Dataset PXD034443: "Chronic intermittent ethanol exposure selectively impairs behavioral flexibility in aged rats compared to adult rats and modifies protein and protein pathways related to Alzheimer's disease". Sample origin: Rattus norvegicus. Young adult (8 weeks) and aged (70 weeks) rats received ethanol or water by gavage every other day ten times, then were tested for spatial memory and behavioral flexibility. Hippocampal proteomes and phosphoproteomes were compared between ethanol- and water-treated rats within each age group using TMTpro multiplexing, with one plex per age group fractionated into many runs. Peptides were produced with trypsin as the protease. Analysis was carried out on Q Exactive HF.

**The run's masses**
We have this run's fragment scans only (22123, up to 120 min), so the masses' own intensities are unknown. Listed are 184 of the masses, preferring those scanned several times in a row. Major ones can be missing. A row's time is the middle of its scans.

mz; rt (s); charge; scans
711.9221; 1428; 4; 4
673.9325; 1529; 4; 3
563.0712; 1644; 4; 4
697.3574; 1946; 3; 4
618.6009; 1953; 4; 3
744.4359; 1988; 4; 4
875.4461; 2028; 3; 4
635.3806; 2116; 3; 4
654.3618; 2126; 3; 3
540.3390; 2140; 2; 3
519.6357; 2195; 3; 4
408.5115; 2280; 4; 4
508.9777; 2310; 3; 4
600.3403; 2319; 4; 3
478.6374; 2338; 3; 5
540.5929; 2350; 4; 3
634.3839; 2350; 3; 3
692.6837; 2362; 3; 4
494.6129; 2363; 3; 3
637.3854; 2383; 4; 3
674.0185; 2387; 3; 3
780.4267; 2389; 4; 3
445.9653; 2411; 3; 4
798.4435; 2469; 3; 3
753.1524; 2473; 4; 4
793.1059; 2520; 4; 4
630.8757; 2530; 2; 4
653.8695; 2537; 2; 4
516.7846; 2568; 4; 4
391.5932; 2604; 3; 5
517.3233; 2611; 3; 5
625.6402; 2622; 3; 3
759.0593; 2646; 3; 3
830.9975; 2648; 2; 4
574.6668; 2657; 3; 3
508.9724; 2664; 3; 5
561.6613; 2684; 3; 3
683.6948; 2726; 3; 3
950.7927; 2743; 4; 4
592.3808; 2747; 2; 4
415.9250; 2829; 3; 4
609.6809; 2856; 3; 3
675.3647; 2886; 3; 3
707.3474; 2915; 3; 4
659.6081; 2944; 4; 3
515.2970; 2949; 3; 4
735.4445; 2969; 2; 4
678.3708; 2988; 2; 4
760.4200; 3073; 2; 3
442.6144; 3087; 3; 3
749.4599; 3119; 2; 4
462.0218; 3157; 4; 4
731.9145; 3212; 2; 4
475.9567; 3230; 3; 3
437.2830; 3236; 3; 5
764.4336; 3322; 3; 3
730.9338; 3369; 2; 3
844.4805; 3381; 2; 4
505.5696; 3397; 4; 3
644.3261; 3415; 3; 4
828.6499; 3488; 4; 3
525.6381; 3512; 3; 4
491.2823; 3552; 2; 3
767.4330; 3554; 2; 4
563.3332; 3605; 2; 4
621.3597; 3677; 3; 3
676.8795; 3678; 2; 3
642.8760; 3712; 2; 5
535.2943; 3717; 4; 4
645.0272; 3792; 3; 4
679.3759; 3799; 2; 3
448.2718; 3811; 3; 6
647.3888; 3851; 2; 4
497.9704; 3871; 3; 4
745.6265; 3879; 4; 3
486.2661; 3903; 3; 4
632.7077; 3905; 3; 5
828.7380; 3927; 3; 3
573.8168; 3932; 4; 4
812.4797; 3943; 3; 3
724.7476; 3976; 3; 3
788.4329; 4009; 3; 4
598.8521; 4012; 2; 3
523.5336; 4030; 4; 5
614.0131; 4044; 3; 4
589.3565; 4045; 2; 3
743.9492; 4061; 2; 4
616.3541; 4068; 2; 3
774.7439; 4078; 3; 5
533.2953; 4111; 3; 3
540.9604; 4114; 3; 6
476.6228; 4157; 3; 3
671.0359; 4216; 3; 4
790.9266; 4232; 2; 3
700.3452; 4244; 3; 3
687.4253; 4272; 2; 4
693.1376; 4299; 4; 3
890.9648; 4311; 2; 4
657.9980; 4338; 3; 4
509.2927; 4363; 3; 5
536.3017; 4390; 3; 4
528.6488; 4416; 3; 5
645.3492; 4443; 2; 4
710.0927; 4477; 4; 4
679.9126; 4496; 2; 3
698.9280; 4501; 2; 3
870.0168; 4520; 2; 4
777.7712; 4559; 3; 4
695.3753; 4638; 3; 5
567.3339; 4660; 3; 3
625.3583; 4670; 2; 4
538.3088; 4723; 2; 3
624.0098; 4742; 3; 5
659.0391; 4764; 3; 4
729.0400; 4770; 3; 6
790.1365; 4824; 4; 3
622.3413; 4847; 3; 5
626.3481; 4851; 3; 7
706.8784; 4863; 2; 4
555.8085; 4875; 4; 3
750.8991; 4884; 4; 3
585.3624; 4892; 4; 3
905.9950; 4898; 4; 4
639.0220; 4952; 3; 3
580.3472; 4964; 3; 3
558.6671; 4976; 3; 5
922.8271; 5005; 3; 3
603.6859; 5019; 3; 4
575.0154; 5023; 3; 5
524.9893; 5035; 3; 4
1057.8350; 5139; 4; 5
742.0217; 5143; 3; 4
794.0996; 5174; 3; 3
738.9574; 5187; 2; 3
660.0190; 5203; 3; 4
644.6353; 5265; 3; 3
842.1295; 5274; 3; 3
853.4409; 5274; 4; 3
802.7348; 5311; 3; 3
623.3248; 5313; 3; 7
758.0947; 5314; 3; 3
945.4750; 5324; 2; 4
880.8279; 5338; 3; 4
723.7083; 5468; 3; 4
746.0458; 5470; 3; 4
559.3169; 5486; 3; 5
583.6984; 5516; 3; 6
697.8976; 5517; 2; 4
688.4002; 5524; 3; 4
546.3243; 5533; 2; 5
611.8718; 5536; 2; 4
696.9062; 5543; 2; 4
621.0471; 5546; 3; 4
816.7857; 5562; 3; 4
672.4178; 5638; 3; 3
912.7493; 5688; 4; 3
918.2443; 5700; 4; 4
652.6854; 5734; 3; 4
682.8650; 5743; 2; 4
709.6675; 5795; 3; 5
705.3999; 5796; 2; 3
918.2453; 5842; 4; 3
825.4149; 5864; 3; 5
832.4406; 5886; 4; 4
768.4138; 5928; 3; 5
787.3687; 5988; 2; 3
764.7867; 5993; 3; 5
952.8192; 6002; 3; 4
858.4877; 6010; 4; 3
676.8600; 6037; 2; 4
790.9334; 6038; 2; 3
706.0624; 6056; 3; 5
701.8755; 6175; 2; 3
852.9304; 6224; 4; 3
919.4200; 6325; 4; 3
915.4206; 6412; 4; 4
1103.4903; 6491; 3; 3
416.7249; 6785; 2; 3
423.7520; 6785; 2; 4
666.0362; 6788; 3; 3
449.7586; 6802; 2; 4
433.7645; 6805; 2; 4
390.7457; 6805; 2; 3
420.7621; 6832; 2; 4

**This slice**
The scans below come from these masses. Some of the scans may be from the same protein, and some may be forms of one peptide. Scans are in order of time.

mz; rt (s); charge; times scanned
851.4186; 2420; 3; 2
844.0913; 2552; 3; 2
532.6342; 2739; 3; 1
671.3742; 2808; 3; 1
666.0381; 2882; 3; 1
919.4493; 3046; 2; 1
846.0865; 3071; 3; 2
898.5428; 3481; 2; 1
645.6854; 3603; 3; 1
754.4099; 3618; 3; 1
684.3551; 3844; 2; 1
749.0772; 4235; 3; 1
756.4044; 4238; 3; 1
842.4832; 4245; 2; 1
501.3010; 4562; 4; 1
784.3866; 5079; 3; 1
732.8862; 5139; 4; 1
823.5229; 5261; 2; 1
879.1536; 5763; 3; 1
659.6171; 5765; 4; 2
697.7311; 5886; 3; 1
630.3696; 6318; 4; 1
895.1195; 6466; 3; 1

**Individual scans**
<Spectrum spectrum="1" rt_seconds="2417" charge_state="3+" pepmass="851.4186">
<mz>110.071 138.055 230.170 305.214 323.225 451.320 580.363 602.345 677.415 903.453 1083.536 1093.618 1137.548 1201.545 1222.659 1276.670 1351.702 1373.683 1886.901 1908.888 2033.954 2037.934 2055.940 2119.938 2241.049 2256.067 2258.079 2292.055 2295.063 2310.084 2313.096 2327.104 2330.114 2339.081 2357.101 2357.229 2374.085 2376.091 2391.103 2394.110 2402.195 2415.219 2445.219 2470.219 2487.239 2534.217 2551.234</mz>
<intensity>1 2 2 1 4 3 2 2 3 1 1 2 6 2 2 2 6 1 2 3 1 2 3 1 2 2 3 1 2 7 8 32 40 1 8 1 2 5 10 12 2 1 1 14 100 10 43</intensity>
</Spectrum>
What each peak is: y8 (1351.702), b8-CH4SO (1137.548), b14-CH4SO (1908.888), y1 (451.320), y2 (580.363), b15-CH4SO (2037.934), y6 (1093.618), b8 (1201.545), y7 (1222.659), tag ion (305.214)
Potential peptides: {"[TMTpro]-EAINQGM[Oxidation]DEELERDEK[TMTpro] plus a sodium ion in place of a proton (+21.982 Da), site not determined": 0.40}

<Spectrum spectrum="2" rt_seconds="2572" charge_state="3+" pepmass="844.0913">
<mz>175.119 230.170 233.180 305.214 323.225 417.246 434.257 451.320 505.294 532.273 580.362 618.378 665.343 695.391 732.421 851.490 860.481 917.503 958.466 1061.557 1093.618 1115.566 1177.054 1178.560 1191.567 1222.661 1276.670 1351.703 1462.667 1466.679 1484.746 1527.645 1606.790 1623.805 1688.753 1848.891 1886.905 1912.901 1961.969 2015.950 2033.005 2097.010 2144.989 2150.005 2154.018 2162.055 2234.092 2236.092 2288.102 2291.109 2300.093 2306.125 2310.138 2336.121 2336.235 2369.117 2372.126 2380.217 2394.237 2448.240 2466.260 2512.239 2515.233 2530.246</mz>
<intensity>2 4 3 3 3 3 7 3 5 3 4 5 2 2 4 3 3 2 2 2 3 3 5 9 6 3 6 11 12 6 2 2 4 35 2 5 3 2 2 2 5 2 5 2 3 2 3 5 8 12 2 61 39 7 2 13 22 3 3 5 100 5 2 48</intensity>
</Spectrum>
What each peak is: parent (2530.246), y8 (1351.703), b1 (434.257), b3 (618.378), b2 (505.294), y15-CH4SO (2033.005), y13-CH4SO (1848.891), b4 (732.421), y11-CH4SO (1606.790), y2 (580.362), b8-CH4SO (1115.566), tag ion (305.214), y4 (851.490), b14-CH4SO (1886.905), y1 (451.320), y4-H2O^2 (417.246), b5 (860.481), y7 (1222.661), y6 (1093.618), y14-CH4SO (1961.969), y3 (695.391), y13 (1912.901), y15 (2097.010), b6 (917.503), b15-CH4SO (2015.950)
Potential peptides: {"[TMTpro]-EAINQGM[Oxidation]DEELERDEK[TMTpro]": 0.90}

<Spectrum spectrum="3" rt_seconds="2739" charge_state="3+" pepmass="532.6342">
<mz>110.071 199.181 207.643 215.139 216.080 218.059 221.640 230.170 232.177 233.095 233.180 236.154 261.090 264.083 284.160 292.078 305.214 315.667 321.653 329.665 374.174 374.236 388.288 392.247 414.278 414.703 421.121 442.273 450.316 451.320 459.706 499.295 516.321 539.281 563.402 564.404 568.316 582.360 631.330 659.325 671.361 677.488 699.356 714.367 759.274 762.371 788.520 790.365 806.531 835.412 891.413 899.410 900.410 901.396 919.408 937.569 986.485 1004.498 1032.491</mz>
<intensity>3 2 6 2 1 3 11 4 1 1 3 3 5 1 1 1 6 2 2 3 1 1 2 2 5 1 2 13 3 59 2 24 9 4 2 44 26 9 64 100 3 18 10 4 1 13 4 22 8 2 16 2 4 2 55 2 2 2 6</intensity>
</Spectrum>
What each peak is: b3 (659.325), a3 (631.330), y1 (451.320), b5 (919.408), y2 (564.404), b2 (499.295), b4 (790.365), y3 (677.488), a5 (891.413), b1 (442.273), a4 (762.371), b1^2 (221.640), y4 (806.531), tag ion (305.214), b6 (1032.491), int(ME) (261.090), a1 (414.278), y4-H2O (788.520), int(GC[Carbamidomethyl]) (218.059), immonium H (110.071), int(C[Carbamidomethyl]ME) (421.121), y5 (937.569), b5-H2O (901.396), a6 (1004.498), int(MEL) (374.174), int(ME-CO) (233.095), int(C[Carbamidomethyl]M-CO) (264.083), int(C[Carbamidomethyl]M) (292.078)
Potential peptides: {"[TMTpro]-HGC[Carbamidomethyl]MELLK[TMTpro]": 0.99}

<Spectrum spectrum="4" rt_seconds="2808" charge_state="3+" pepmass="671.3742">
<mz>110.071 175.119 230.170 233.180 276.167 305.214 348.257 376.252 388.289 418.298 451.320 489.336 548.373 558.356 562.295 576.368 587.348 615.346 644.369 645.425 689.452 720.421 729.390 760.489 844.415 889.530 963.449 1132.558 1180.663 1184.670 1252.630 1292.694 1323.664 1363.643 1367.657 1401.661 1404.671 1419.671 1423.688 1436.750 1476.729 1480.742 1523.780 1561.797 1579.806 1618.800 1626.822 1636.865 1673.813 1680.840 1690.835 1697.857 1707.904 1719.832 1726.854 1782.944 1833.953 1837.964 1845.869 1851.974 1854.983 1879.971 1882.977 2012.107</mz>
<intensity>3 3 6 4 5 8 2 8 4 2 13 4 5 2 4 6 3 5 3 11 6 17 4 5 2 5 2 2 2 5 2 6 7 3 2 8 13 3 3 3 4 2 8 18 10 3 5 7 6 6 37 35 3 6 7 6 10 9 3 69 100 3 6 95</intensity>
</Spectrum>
What each peak is: parent (2012.107), b12 (1561.797), y4 (720.421), y1 (451.320), b1 (376.252), y11 (1523.780), tag ion (305.214), y12 (1636.865), y9 (1323.664), b3 (576.368), b9 (1292.694), b4 (689.452), a3 (548.373), b5 (760.489), b6 (889.530), y7^2 (562.295), b2 (489.336), y10 (1436.750), a1 (348.257), b3-H2O (558.356), y8 (1252.630)
Potential peptides: {"[TMTpro]-ALSIAESC[Carbamidomethyl]RPGDK[TMTpro]": 0.99}

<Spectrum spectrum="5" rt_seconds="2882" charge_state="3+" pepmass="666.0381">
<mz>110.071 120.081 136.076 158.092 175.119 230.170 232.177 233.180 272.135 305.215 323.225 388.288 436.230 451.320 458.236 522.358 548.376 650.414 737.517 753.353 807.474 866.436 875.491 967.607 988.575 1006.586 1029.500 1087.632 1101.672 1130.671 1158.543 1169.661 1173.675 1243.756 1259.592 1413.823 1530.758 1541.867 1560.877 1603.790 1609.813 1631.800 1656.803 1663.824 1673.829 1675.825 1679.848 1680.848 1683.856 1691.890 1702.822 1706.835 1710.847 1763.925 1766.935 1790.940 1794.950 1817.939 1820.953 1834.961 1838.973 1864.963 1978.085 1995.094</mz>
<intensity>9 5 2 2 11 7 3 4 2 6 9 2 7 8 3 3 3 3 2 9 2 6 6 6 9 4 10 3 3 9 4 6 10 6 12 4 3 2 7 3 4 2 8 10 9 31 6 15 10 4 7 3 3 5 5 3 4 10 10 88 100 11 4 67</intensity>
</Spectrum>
What each peak is: y10 (1259.592), y1 (175.119), y8 (1029.500), b4 (1130.671), y6 (753.353), b8 (1560.877), y3 (436.230), y7 (866.436), tag ion (305.215), b3 (967.607), b5 (1243.756), immonium F (120.081), y9 (1158.543), b7-H2O (1413.823), y2-NH3 (272.135), b1 (737.517), immonium Y (136.076), y1-NH3 (158.092)
Potential peptides: {"[TMTpro]-K[TMTpro]TEYISTEFNR": 0.99}

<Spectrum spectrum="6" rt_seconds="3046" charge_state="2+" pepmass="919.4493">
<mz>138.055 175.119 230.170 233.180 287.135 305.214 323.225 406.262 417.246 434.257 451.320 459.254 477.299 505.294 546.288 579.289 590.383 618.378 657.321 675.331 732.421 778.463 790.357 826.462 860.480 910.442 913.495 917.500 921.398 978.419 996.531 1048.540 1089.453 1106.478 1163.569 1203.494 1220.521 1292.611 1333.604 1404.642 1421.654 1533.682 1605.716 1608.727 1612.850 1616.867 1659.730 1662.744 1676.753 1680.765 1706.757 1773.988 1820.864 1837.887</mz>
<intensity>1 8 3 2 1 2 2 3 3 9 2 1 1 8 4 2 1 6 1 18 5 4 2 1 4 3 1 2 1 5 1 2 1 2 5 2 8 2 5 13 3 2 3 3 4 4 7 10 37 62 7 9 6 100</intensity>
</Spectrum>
Relative to scan 2, this peptide measures about 692.37 Da lighter. The peaks in common include that scan's b1, b2, b3, b4, b5 and b6. Shifted by that mass: that scan's y13 to 1220.521 (y10 here), y15 to 1404.642 (y12 here).
What each peak is: parent (1837.887), y5 (675.331), y12 (1404.642), b1 (434.257), y1 (175.119), y10 (1220.521), b2 (505.294), b3 (618.378), y8 (978.419), b8 (1163.569), b4 (732.421), y11 (1333.604), y4 (546.288), b5 (860.480), y3 (417.246), a1 (406.262), b10 (1421.654), parent-H2O^2 (910.442), tag ion (305.214), y9 (1106.478), y10-NH3 (1203.494), b6 (917.500), y6 (790.357), b7 (1048.540), b9 (1292.611), y9-NH3 (1089.453), a3 (590.383), y5-H2O (657.321), a2 (477.299), y7 (921.398), y2-NH3 (287.135)
Potential peptides: {"[TMTpro]-EAINQGMDEELER": 0.99}

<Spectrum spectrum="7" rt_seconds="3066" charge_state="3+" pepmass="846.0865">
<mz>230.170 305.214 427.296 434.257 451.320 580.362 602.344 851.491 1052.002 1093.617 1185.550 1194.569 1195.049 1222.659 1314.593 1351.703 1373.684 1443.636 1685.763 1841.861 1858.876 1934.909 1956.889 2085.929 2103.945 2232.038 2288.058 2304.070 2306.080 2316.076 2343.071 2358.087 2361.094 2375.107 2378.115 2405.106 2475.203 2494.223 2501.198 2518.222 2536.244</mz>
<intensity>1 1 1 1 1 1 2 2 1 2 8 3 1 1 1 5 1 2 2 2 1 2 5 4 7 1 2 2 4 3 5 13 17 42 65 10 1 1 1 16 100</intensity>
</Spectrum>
What each peak is: parent (2536.244), b8 (1185.550), b14 (1956.889), y8 (1351.703), b15 (2085.929), y4 (851.491), y6 (1093.617), b10 (1443.636), b13 (1841.861), b12 (1685.763), y7 (1222.659), b9 (1314.593), y1 (451.320), y2 (580.362), b1 (434.257), y15^2 (1052.002), tag ion (305.214)
Potential peptides: {"[TMTpro]-EAINQGMDEELERDEK[TMTpro] with a sodium ion in place of a proton (+21.982 Da) (unlocalised)": 0.40}

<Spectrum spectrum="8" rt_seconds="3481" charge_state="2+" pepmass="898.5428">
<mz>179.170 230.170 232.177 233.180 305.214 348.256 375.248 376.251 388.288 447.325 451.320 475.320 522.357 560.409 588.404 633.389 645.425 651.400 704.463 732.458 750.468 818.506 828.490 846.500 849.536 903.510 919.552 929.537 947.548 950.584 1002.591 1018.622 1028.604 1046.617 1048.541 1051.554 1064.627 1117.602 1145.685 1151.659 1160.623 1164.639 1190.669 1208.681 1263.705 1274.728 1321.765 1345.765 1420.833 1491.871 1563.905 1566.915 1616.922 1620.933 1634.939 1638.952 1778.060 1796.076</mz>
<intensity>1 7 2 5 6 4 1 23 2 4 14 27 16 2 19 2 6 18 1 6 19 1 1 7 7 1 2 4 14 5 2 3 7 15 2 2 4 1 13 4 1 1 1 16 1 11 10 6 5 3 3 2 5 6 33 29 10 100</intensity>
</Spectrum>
What each peak is: parent (1796.076), b2 (475.320), b1 (376.251), b3 (588.404), y4 (750.468), y3 (651.400), y2 (522.357), y9 (1208.681), b8 (1046.617), y1 (451.320), b7 (947.548), b9 (1145.685), b10 (1274.728), y10 (1321.765), b6 (846.500), y5 (849.536), b8-H2O (1028.604), tag ion (305.214), b4 (645.425), b5 (732.458), b11 (1345.765), y11 (1420.833), y6 (950.584), a1 (348.256), y7 (1064.627), b7-H2O (929.537), y8 (1151.659), a2 (447.325), a8 (1018.622), a3 (560.409), y3-H2O (633.389), a7 (919.552), y9-H2O (1190.669), a5 (704.463), a6 (818.506), b6-H2O (828.490)
Potential peptides: {"[TMTpro]-AVIGSNTVVEAK[TMTpro]": 0.99}

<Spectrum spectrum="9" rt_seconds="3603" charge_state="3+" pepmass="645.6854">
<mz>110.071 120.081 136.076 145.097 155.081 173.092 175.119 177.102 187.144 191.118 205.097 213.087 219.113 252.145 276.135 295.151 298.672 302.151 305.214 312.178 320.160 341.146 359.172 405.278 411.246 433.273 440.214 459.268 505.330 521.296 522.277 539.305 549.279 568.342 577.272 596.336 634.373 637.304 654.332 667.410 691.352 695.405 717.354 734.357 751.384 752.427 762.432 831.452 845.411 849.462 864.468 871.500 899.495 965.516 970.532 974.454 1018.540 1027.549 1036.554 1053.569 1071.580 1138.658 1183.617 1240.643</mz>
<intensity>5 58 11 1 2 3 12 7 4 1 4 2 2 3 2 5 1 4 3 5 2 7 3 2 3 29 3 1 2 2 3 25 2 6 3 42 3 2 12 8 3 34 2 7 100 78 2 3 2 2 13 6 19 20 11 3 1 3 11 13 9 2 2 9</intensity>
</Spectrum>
What each peak is: y6 (751.384), b4 (752.427), immonium F (120.081), b2 (596.336), b3 (695.405), b1 (433.273), y4 (539.305), y8 (965.516), b5 (899.495), b7-H2O (1053.569), y7 (864.468), y5 (654.332), y1 (175.119), y9 (1036.554), immonium Y (136.076), b6 (970.532), b7 (1071.580), y11 (1240.643), a3 (667.410), int(GF-CO) (177.102), y6-NH3 (734.357), int(PN[Deamidated]Q) (341.146), a5 (871.500), a2 (568.342), immonium H (110.071), y2-NH3 (295.151), y2 (312.178), int(GF) (205.097), y3 (411.246), int(PN[Deamidated]QV) (440.214), y4-NH3 (522.277), int(PN[Deamidated]QVH) (577.272), int(AT) (173.092), tag ion (305.214), int(PN[Deamidated]) (213.087), int(AT-H2O) (155.081), y5-NH3 (637.304), a1 (405.278), int(YVG) (320.160), int(GFA) (276.135), y10 (1183.617), int(FA) (219.113), y4-H2O (521.296), y9-H2O (1018.540), int(AT-CO) (145.097), int(FA-CO) (191.118)
Potential peptides: {"[TMTpro]-QYVGFATLPN[Deamidated]QVHR": 0.99}

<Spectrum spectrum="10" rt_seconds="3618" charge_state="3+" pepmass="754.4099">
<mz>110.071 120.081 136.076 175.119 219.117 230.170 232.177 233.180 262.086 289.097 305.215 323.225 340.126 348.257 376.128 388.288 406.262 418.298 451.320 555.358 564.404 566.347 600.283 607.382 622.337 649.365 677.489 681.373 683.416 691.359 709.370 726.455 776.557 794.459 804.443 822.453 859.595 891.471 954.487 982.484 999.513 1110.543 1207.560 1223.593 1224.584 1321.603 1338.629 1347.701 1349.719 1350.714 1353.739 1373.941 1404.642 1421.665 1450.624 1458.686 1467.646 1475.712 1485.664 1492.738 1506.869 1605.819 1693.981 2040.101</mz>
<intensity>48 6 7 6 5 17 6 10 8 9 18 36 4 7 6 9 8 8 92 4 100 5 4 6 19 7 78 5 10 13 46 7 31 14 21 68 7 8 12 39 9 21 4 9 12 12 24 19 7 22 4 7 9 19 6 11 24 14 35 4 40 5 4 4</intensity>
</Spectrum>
What each peak is: y2 (564.404), y1 (451.320), y3 (677.489), b5 (822.453), b4 (709.370), b6 (982.484), b10 (1485.664), y4 (776.557), b10-H2O (1467.646), b9 (1338.629), b7 (1110.543), b5-H2O (804.443), b10-CH4SO (1421.665), b3 (622.337), tag ion (305.215), a5 (794.459), b4-H2O (691.359), a6 (954.487), b9-NH3 (1321.603), b8 (1224.584), int(C[Carbamidomethyl]Q) (289.097), int(NM[Oxidation]) (262.086), b1 (406.262), y5-CH4SO (859.595), int(NNM[Oxidation]) (376.128), a4 (681.373), b8-NH3 (1207.560)
Potential peptides: {"[TMTpro]-TSESLC[Carbamidomethyl]QNNM[Oxidation]VILK[TMTpro]": 0.99}

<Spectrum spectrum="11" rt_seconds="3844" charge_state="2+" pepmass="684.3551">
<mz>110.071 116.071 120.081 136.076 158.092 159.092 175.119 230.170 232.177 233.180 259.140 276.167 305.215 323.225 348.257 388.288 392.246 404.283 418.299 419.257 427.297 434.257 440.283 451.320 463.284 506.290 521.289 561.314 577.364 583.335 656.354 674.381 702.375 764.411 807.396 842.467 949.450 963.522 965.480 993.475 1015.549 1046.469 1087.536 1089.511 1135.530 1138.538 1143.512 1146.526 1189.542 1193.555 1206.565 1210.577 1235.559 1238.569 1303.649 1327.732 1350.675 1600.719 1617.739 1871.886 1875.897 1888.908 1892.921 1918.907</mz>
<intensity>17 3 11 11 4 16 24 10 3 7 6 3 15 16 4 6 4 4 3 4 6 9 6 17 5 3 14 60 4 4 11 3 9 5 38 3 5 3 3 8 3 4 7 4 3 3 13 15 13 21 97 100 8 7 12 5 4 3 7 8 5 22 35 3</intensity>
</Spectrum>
What each peak is: y4 (561.314), b4 (807.396), y1 (175.119), immonium W (159.092), tag ion (305.215), b5 (993.475), y2-NH3 (259.140), y7 (949.450), y1-NH3 (158.092), b1 (419.257), y2 (276.167), a5 (965.480), b2 (506.290)
Potential peptides: {"[TMTpro]-NSWDWVTR": 0.99}

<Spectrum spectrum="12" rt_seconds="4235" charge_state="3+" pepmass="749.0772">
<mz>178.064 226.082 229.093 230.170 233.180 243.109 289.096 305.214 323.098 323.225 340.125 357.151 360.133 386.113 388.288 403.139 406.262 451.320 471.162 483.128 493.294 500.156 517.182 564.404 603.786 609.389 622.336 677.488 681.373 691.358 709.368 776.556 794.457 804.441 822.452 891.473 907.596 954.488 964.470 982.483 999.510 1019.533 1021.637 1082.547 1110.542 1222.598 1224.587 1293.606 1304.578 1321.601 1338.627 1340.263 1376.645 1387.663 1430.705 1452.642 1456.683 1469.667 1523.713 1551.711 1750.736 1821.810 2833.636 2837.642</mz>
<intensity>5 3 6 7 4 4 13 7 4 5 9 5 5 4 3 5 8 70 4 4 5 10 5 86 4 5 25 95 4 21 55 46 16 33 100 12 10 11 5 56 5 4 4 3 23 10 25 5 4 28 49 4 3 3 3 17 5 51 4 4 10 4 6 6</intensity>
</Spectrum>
Against scan 10, this peptide measures about 16.00 Da lighter. The peaks in common include that scan's b6, b7, b8, b9, y1, y2, y3 and y4. Moved by the same mass: scan 10's b10 to 1469.667.
What each peak is: b5 (822.452), y3 (677.488), y2 (564.404), y1 (451.320), b6 (982.483), b4 (709.368), b10 (1469.667), b9 (1338.627), y4 (776.556), b5-H2O (804.441), b9-NH3 (1321.601), b8 (1224.587), b3 (622.336), b7 (1110.542), b4-H2O (691.358), b10-NH3 (1452.642), a5 (794.457), int(C[Carbamidomethyl]Q) (289.096), a6 (954.488), y5 (907.596), b1 (406.262), tag ion (305.214), int(NN) (229.093), b2 (493.294), int(NNM) (360.133), int(C[Carbamidomethyl]QN) (403.139), b6-H2O (964.470), int(QNN) (357.151), int(C[Carbamidomethyl]QNN) (517.182), int(QN) (243.109), b11-NH3 (1551.711), y6 (1021.637), a4 (681.373), a7 (1082.547)
Potential peptides: {"[TMTpro]-TSESLC[Carbamidomethyl]QNNMVILK[TMTpro]": 0.99}

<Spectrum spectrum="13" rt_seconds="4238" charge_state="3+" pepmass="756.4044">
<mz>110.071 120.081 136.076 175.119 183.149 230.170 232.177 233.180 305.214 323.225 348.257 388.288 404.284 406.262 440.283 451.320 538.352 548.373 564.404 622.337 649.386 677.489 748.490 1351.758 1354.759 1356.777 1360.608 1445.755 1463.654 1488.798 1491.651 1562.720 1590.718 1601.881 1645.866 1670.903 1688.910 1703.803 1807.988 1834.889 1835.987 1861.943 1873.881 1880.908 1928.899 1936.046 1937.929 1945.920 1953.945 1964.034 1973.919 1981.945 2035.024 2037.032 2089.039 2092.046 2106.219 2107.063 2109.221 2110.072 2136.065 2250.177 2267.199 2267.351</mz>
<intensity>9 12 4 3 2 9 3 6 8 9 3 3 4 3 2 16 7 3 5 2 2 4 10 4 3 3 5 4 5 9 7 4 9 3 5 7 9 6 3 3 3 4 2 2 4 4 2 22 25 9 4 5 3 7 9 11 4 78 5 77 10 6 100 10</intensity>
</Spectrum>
What each peak is: none made
Potential peptides: no confident match

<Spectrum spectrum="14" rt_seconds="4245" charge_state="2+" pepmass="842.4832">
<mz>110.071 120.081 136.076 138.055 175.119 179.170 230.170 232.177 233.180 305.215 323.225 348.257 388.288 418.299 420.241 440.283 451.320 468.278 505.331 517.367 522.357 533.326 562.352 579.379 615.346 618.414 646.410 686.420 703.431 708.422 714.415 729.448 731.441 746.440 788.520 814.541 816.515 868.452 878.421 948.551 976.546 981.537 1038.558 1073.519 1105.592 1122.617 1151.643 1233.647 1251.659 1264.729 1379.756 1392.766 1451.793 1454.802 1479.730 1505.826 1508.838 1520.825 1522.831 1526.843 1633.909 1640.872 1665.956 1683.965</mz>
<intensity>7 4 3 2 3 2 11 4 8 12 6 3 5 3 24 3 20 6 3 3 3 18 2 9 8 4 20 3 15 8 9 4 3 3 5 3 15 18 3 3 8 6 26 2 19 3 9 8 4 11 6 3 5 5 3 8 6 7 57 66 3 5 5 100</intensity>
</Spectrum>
What each peak is: parent (1683.965), y6 (1038.558), b1 (420.241), b3 (646.410), y1 (451.320), b7 (1105.592), b2 (533.326), y4 (868.452), b4 (703.431), b5 (816.515), tag ion (305.215), y8 (1264.729), y7 (1151.643), y2 (579.379), y3 (708.422), b8 (1233.647), b6 (976.546), y5 (981.537), a5 (788.520), a3 (618.414), a2 (505.331), a6 (948.551), y2-NH3 (562.352)
Potential peptides: {"[TMTpro]-DLLGLC[Carbamidomethyl]EQK[TMTpro]": 0.99}

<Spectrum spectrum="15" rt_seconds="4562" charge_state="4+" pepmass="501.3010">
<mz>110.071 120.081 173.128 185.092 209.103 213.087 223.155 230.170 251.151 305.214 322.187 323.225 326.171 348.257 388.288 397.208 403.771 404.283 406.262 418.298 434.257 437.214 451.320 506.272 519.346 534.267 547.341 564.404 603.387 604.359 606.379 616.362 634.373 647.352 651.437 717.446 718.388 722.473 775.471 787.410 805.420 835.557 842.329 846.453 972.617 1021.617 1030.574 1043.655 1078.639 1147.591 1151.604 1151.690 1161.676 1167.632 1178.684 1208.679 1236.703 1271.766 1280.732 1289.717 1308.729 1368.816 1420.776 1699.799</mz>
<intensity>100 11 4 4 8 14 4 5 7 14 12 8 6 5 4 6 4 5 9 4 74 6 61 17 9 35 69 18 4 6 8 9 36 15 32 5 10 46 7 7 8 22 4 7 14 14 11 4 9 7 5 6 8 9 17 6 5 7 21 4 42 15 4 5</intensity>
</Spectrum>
What each peak is: immonium H (110.071), b1 (434.257), b2 (547.341), y1 (451.320), y4 (722.473), b3 (634.373), int(PDIAH) (534.267), y3 (651.437), y5 (835.557), y2 (564.404), y10 (1368.816), int(PDIAHL) (647.352), y6 (972.617), int(PD) (213.087), tag ion (305.214), int(IAH) (322.187), b7 (1030.574), a2 (519.346), b8 (1167.632), b3-H2O (616.362), a1 (406.262), int(AH) (209.103), a3 (606.379), int(HL) (251.151), b5 (846.453), y9 (1271.766), int(PDIA) (397.208), int(PDI) (326.171), int(DIAH) (437.214), y7 (1043.655), int(HL-CO) (223.155), b11-H2O (1420.776), int(SP) (185.092)
Potential peptides: {"[TMTpro]-ELSPDIAHLASLK[TMTpro]": 0.99}

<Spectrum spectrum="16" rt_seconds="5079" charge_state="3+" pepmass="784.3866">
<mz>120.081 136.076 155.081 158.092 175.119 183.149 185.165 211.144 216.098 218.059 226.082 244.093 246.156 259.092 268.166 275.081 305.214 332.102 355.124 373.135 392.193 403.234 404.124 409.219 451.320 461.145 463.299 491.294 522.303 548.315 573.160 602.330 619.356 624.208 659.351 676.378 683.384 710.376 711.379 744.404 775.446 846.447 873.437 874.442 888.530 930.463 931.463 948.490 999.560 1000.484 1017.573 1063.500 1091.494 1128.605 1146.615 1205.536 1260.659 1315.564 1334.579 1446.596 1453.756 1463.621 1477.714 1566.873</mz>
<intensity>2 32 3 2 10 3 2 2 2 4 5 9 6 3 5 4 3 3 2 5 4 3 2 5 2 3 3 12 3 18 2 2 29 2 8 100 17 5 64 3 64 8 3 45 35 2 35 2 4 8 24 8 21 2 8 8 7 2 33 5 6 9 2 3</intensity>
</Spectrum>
What each peak is: y6 (676.378), b3 (711.379), y7 (775.446), b4 (874.442), b5 (931.463), y8 (888.530), b8 (1334.579), immonium Y (136.076), y5 (619.356), y9 (1017.573), b6 (1091.494), b2 (548.315), a3 (683.384), b1 (491.294), y1 (175.119), int(NE) (244.093), b9 (1463.621), a4 (846.447), b7 (1205.536), a6 (1063.500), y10 (1146.615), y6-NH3 (659.351), y11 (1260.659), y2 (246.156), y3 (409.219), b9-NH3 (1446.596), int(NE-H2O) (226.082), int(NEE) (373.135), int(GPL) (268.166), int(C[Carbamidomethyl]N) (275.081), y3-NH3 (392.193), y9-H2O (999.560), int(GC[Carbamidomethyl]) (218.059), a1 (463.299), int(EE) (259.092), int(PL-CO) (183.149), int(GP) (155.081), tag ion (305.214), int(GC[Carbamidomethyl]NE) (461.145), int(GC[Carbamidomethyl]N) (332.102), y4 (522.303), int(C[Carbamidomethyl]NE) (404.124), int(PL) (211.144), int(NE-CO) (216.098), y10-H2O (1128.605), y5-NH3 (602.330), y1-NH3 (158.092), y13 (1477.714), int(NEE-H2O) (355.124)
Potential peptides: {"[TMTpro]-WGYYGC[Carbamidomethyl]NEELVGPLYAR": 0.99}

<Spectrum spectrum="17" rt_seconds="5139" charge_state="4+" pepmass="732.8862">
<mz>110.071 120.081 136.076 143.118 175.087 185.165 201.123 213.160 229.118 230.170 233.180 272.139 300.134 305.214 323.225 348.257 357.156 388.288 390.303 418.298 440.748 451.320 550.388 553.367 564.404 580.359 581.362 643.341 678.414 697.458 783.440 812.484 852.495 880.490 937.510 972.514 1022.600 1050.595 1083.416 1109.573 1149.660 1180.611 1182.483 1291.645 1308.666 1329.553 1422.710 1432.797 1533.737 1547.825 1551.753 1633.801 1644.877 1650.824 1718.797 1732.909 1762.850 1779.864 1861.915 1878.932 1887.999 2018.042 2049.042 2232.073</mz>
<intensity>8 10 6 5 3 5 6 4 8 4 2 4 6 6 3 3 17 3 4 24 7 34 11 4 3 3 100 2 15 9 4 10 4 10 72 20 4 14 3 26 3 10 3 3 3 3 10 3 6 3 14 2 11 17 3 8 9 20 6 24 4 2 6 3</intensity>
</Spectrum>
What each peak is: b2 (581.362), b5 (937.510), y1 (451.320), y6 (1109.573), b1 (418.298), y13 (1878.932), y5 (972.514), y12 (1779.864), y11 (1650.824), int(PW[Oxidation]G) (357.156), b3 (678.414), b6 (1050.595), y10 (1551.753), y2 (550.388), b4 (880.490), y4 (812.484), y7 (1180.611), y9 (1422.710), immonium F (120.081), y12-NH3 (1762.850), y3 (697.458), immonium H (110.071), int(VE) (229.118), int(PW[Oxidation]) (300.134), int(VE-CO) (201.123), tag ion (305.214), y10-H2O (1533.737), y15 (2049.042), immonium Y (136.076), y13-NH3 (1861.915), int(IV-CO) (185.165), a2 (553.367), a4 (852.495), a6 (1022.600), int(PW[Oxidation]-CO) (272.139), int(IV) (213.160), a1 (390.303), y8 (1308.666), b16 (2232.073), y8-NH3 (1291.645), b7 (1149.660), y11-NH3 (1633.801)
Potential peptides: {"[TMTpro]-LYPW[Oxidation]GIVEVENQAHC[Carbamidomethyl]DFVK[TMTpro]": 0.75}

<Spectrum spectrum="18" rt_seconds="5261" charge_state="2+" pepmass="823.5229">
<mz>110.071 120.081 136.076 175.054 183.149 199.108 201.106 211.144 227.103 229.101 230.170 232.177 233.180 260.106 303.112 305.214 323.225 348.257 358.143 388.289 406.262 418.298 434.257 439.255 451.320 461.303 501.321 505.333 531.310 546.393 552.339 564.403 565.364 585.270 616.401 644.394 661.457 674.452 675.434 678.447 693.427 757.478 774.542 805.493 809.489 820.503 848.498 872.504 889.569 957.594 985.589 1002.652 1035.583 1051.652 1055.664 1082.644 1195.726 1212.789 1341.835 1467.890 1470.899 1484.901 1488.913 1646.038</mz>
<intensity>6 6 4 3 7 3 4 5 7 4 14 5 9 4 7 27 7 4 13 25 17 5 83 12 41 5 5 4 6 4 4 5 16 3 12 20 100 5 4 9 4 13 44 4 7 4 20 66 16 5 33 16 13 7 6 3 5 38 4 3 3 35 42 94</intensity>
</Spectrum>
What each peak is: y3 (661.457), parent (1646.038), b1 (434.257), b5 (872.504), y4 (774.542), y1 (451.320), y8 (1212.789), b6 (985.589), tag ion (305.214), b3 (644.394), a1 (406.262), y5 (889.569), y6 (1002.652), b4 (757.478), a3 (616.401), int(PILD) (439.255), int(PI-CO) (183.149), b2 (531.310), int(PI) (211.144), y2 (564.403), a6 (957.594), b8 (1195.726), int(PILDL) (552.339), y2-H2O (546.393), b7 (1082.644)
Potential peptides: {"[TMTpro]-EPILDLPLK[TMTpro]": 0.99}

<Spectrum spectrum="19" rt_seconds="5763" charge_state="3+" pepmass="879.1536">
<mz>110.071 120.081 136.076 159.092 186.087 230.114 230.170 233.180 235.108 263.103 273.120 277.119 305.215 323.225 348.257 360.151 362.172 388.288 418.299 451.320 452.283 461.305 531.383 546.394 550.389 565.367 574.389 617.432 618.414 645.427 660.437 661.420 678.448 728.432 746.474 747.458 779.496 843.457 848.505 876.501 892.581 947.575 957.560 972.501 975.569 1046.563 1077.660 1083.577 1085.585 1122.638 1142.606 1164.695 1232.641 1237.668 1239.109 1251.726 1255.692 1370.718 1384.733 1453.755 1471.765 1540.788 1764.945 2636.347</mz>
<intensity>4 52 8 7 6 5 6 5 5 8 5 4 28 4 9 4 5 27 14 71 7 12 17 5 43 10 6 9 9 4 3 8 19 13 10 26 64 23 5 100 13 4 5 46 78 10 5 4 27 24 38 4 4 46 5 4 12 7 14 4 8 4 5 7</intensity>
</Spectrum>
What each peak is: b5 (876.501), b6 (975.569), y1 (451.320), y4 (779.496), immonium F (120.081), b8 (1237.668), y2 (550.389), tag ion (305.215), b4 (747.458), b7 (1122.638), y3 (678.448), b2 (531.383), b1 (418.299), b9 (1384.733), y5 (892.581), b3 (618.414), b10 (1471.765), int(FD) (263.103), y3-NH3 (661.420), int(GQ) (186.087), int(VFD) (362.172), int(SGQ) (273.120), int(FS) (235.108), a5 (848.505), y7 (1077.660), b6-H2O (957.560), int(TQ) (230.114), b11-H2O (1540.788), int(SSGQ) (360.151), a6 (947.575), y8 (1164.695), b10-H2O (1453.755), y9 (1251.726), y3-H2O (660.437)
Potential peptides: {"[TMTpro]-LLSEEVFDFSSGQITQVK[TMTpro]": 0.99}

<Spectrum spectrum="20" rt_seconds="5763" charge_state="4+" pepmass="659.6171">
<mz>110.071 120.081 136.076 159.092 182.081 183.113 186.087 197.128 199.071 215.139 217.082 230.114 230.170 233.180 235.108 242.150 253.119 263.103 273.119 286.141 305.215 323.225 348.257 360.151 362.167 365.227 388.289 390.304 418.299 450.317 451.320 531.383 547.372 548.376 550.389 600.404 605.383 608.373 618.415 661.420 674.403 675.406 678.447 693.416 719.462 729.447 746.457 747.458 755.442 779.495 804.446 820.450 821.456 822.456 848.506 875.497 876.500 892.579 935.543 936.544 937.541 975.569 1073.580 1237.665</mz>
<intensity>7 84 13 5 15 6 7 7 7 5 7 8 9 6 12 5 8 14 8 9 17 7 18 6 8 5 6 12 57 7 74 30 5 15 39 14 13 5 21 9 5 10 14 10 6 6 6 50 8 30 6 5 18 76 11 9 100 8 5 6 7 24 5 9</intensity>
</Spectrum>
The same neutral mass as scan 19, in a different charge state and at about the same time. The peaks in common include that scan's b5, b6, b8, y1, y2, y3, y4 and y5.
What each peak is: b5 (876.500), immonium F (120.081), y1 (451.320), b1 (418.299), b4 (747.458), y2 (550.389), y4 (779.495), b2 (531.383), b6 (975.569), b3 (618.415), tag ion (305.215), b3-H2O (600.404), y3 (678.447), int(FD) (263.103), a1 (390.304), int(FS) (235.108), a5 (848.506), b8 (1237.665), y3-NH3 (661.420), int(SGQ) (273.119), y5 (892.579), int(TQ) (230.114), int(GQ) (186.087), int(IT-H2O) (197.128), int(SE) (217.082), int(SE-H2O) (199.071), b4-H2O (729.447), a4 (719.462), int(SSGQ) (360.151), int(QI) (242.150), int(IT) (215.139)
Potential peptides: {"[TMTpro]-LLSEEVFDFSSGQITQVK[TMTpro]": 0.99}

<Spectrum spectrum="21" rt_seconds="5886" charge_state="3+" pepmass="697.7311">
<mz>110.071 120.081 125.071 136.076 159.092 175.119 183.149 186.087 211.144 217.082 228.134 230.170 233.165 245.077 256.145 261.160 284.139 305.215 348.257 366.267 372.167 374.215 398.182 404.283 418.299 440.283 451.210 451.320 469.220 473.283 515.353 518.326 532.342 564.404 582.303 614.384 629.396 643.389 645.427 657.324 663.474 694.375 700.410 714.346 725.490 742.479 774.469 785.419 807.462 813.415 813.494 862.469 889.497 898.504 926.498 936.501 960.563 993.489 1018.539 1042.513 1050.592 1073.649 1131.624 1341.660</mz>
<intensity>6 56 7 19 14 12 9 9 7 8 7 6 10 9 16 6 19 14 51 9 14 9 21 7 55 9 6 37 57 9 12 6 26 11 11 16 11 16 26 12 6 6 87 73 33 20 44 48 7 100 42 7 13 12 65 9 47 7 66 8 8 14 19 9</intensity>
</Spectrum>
What each peak is: y8 (700.410), b6 (1018.539), immonium F (120.081), b1 (418.299), y10 (960.563), b4 (774.469), y9 (813.494), b3 (645.427), b2 (532.342), b7 (1131.624), y7 (643.389), tag ion (305.215), y11 (1073.649), b5 (889.497), y1 (175.119), y5 (473.283), y4 (374.215), int(IGG) (228.134)
Potential peptides: {"[TMTpro]-LNLEN[Deamidated]EIFIGGLVGAAR": 0.99}

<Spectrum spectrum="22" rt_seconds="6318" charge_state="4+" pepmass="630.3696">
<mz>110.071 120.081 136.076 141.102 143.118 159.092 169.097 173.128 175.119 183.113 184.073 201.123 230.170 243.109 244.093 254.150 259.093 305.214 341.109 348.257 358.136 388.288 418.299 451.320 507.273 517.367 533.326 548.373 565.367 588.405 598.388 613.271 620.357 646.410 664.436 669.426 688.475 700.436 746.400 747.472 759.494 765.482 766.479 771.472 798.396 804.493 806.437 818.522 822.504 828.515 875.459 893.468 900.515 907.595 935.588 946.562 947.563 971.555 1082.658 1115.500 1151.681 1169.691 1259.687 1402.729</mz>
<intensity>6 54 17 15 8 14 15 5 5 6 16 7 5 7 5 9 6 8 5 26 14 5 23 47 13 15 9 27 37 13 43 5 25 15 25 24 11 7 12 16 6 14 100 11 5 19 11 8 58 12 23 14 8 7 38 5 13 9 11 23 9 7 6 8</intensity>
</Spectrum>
What each peak is: y4 (766.479), b5 (822.504), immonium F (120.081), y1 (451.320), y2 (598.388), b6 (935.588), b2 (565.367), b3 (664.436), y3 (669.426), b1 (418.299), b5-H2O (804.493), b4-H2O (747.472), int(PA-CO) (141.102), int(PA) (169.097), int(NQD) (358.136), b4 (765.482), b7 (1082.658), b8-H2O (1151.681), tag ion (305.214), int(VT) (201.123), int(NQ) (243.109), a6 (907.595), b8 (1169.691), int(VT-H2O) (183.113), int(VT-CO) (173.128), int(QD) (244.093)
Potential peptides: {"[TMTpro]-LFVTGLFSLNQDIPAFK[TMTpro]": 0.99}

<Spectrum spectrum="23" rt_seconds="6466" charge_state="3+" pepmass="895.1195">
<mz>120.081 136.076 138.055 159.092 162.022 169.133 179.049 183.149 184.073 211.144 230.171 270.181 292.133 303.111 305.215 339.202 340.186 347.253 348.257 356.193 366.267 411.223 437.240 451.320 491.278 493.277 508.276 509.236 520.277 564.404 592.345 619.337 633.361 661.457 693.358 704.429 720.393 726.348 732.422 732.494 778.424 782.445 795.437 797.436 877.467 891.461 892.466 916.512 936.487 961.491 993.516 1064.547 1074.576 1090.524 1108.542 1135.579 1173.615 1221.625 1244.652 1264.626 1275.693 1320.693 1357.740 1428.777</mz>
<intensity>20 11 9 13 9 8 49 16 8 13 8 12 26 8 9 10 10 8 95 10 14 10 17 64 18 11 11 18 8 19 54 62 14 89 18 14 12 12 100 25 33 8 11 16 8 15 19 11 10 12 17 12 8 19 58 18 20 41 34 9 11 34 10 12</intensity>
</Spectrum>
What each peak is: b7 (1108.542), b3 (592.345), y1 (179.049), b8 (1221.625), b9 (1320.693), b4 (778.424), y2 (292.133), b7-H2O (1090.524), b5 (892.466), b6 (993.516), immonium W (159.092), b2 (493.277), int(LQN) (356.193), tag ion (305.215)
Potential peptides: {"[TMTpro]-GMVWNTDLVETLELQNLMLC[Carbamidomethyl]": 0.99}

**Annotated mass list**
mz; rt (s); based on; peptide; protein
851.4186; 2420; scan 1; [TMTpro]-EAINQGM[Oxidation]DEELERDEK[TMTpro] + a sodium ion in place of a proton (+21.982 Da) (site open) (only a guess); Pdhb, if the peptide is right
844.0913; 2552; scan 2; [TMTpro]-EAINQGM[Oxidation]DEELERDEK[TMTpro]; Pdhb
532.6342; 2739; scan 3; [TMTpro]-HGC[Carbamidomethyl]MELLK[TMTpro]; Cntnap1
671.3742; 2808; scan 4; [TMTpro]-ALSIAESC[Carbamidomethyl]RPGDK[TMTpro]; Sdha
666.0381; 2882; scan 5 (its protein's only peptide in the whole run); [TMTpro]-K[TMTpro]TEYISTEFNR; Paf1 (rests on one peptide)
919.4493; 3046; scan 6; [TMTpro]-EAINQGMDEELER; Pdhb
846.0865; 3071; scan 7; [TMTpro]-EAINQGMDEELERDEK[TMTpro] with a sodium ion in place of a proton (+21.982 Da); the site is not settled (only a guess); Pdhb, if the peptide is right
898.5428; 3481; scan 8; [TMTpro]-AVIGSNTVVEAK[TMTpro]; Septin5
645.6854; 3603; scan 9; [TMTpro]-QYVGFATLPN[Deamidated]QVHR; Septin5
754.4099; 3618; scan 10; [TMTpro]-TSESLC[Carbamidomethyl]QNNM[Oxidation]VILK[TMTpro]; Xpo1
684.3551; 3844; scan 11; [TMTpro]-NSWDWVTR; Cntnap1
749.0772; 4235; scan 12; [TMTpro]-TSESLC[Carbamidomethyl]QNNMVILK[TMTpro]; Xpo1
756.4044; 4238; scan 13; unassigned; -
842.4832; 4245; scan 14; [TMTpro]-DLLGLC[Carbamidomethyl]EQK[TMTpro]; Xpo1
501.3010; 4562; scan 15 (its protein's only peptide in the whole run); [TMTpro]-ELSPDIAHLASLK[TMTpro]; Lrrc47 (rests on one peptide)
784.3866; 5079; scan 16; [TMTpro]-WGYYGC[Carbamidomethyl]NEELVGPLYAR; Cntnap1
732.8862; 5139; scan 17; [TMTpro]-LYPW[Oxidation]GIVEVENQAHC[Carbamidomethyl]DFVK[TMTpro] (uncertain); Septin5, if the peptide is right
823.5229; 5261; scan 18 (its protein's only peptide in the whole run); [TMTpro]-EPILDLPLK[TMTpro]; Inpp5b (rests on one peptide)
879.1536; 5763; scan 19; [TMTpro]-LLSEEVFDFSSGQITQVK[TMTpro]; Xpo1
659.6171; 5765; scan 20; [TMTpro]-LLSEEVFDFSSGQITQVK[TMTpro]; Xpo1
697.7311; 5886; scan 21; [TMTpro]-LNLEN[Deamidated]EIFIGGLVGAAR; Cntnap1
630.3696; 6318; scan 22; [TMTpro]-LFVTGLFSLNQDIPAFK[TMTpro]; Xpo1
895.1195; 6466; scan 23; [TMTpro]-GMVWNTDLVETLELQNLMLC[Carbamidomethyl]; Sdha

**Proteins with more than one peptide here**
- Scans 2 and 6: 2 peptides of Pyruvate dehydrogenase E1 component subunit beta, mitochondrial (Pdhb, P49432). These scans cover residues 37-52 of its 359 residues. Scans 1 and 7 may belong here too.
- Scans 3, 11, 16 and 21: 4 peptides of Contactin-associated protein 1 (Cntnap1, P97846). These scans cover residues 21-37, 93-100, 296-312 and 505-512 of its 1381 residues.
- Scans 4 and 23: 2 peptides of Succinate dehydrogenase [ubiquinone] flavoprotein subunit, mitochondrial (Sdha, Q920L2). These scans cover residues 460-472 and 547-566 of its 656 residues.
- Scans 8 and 9: 2 peptides of Septin-5 (Septin5, Q9JJM9). These scans cover residues 23-36 and 245-256 of its 369 residues. Scan 17 may belong here too.
- Scans 10, 12, 14, 19, 20 and 22: 4 peptides of Exportin-1 (Xpo1, Q80U96). These scans cover residues 159-190, 523-531 and 996-1012 of its 1071 residues.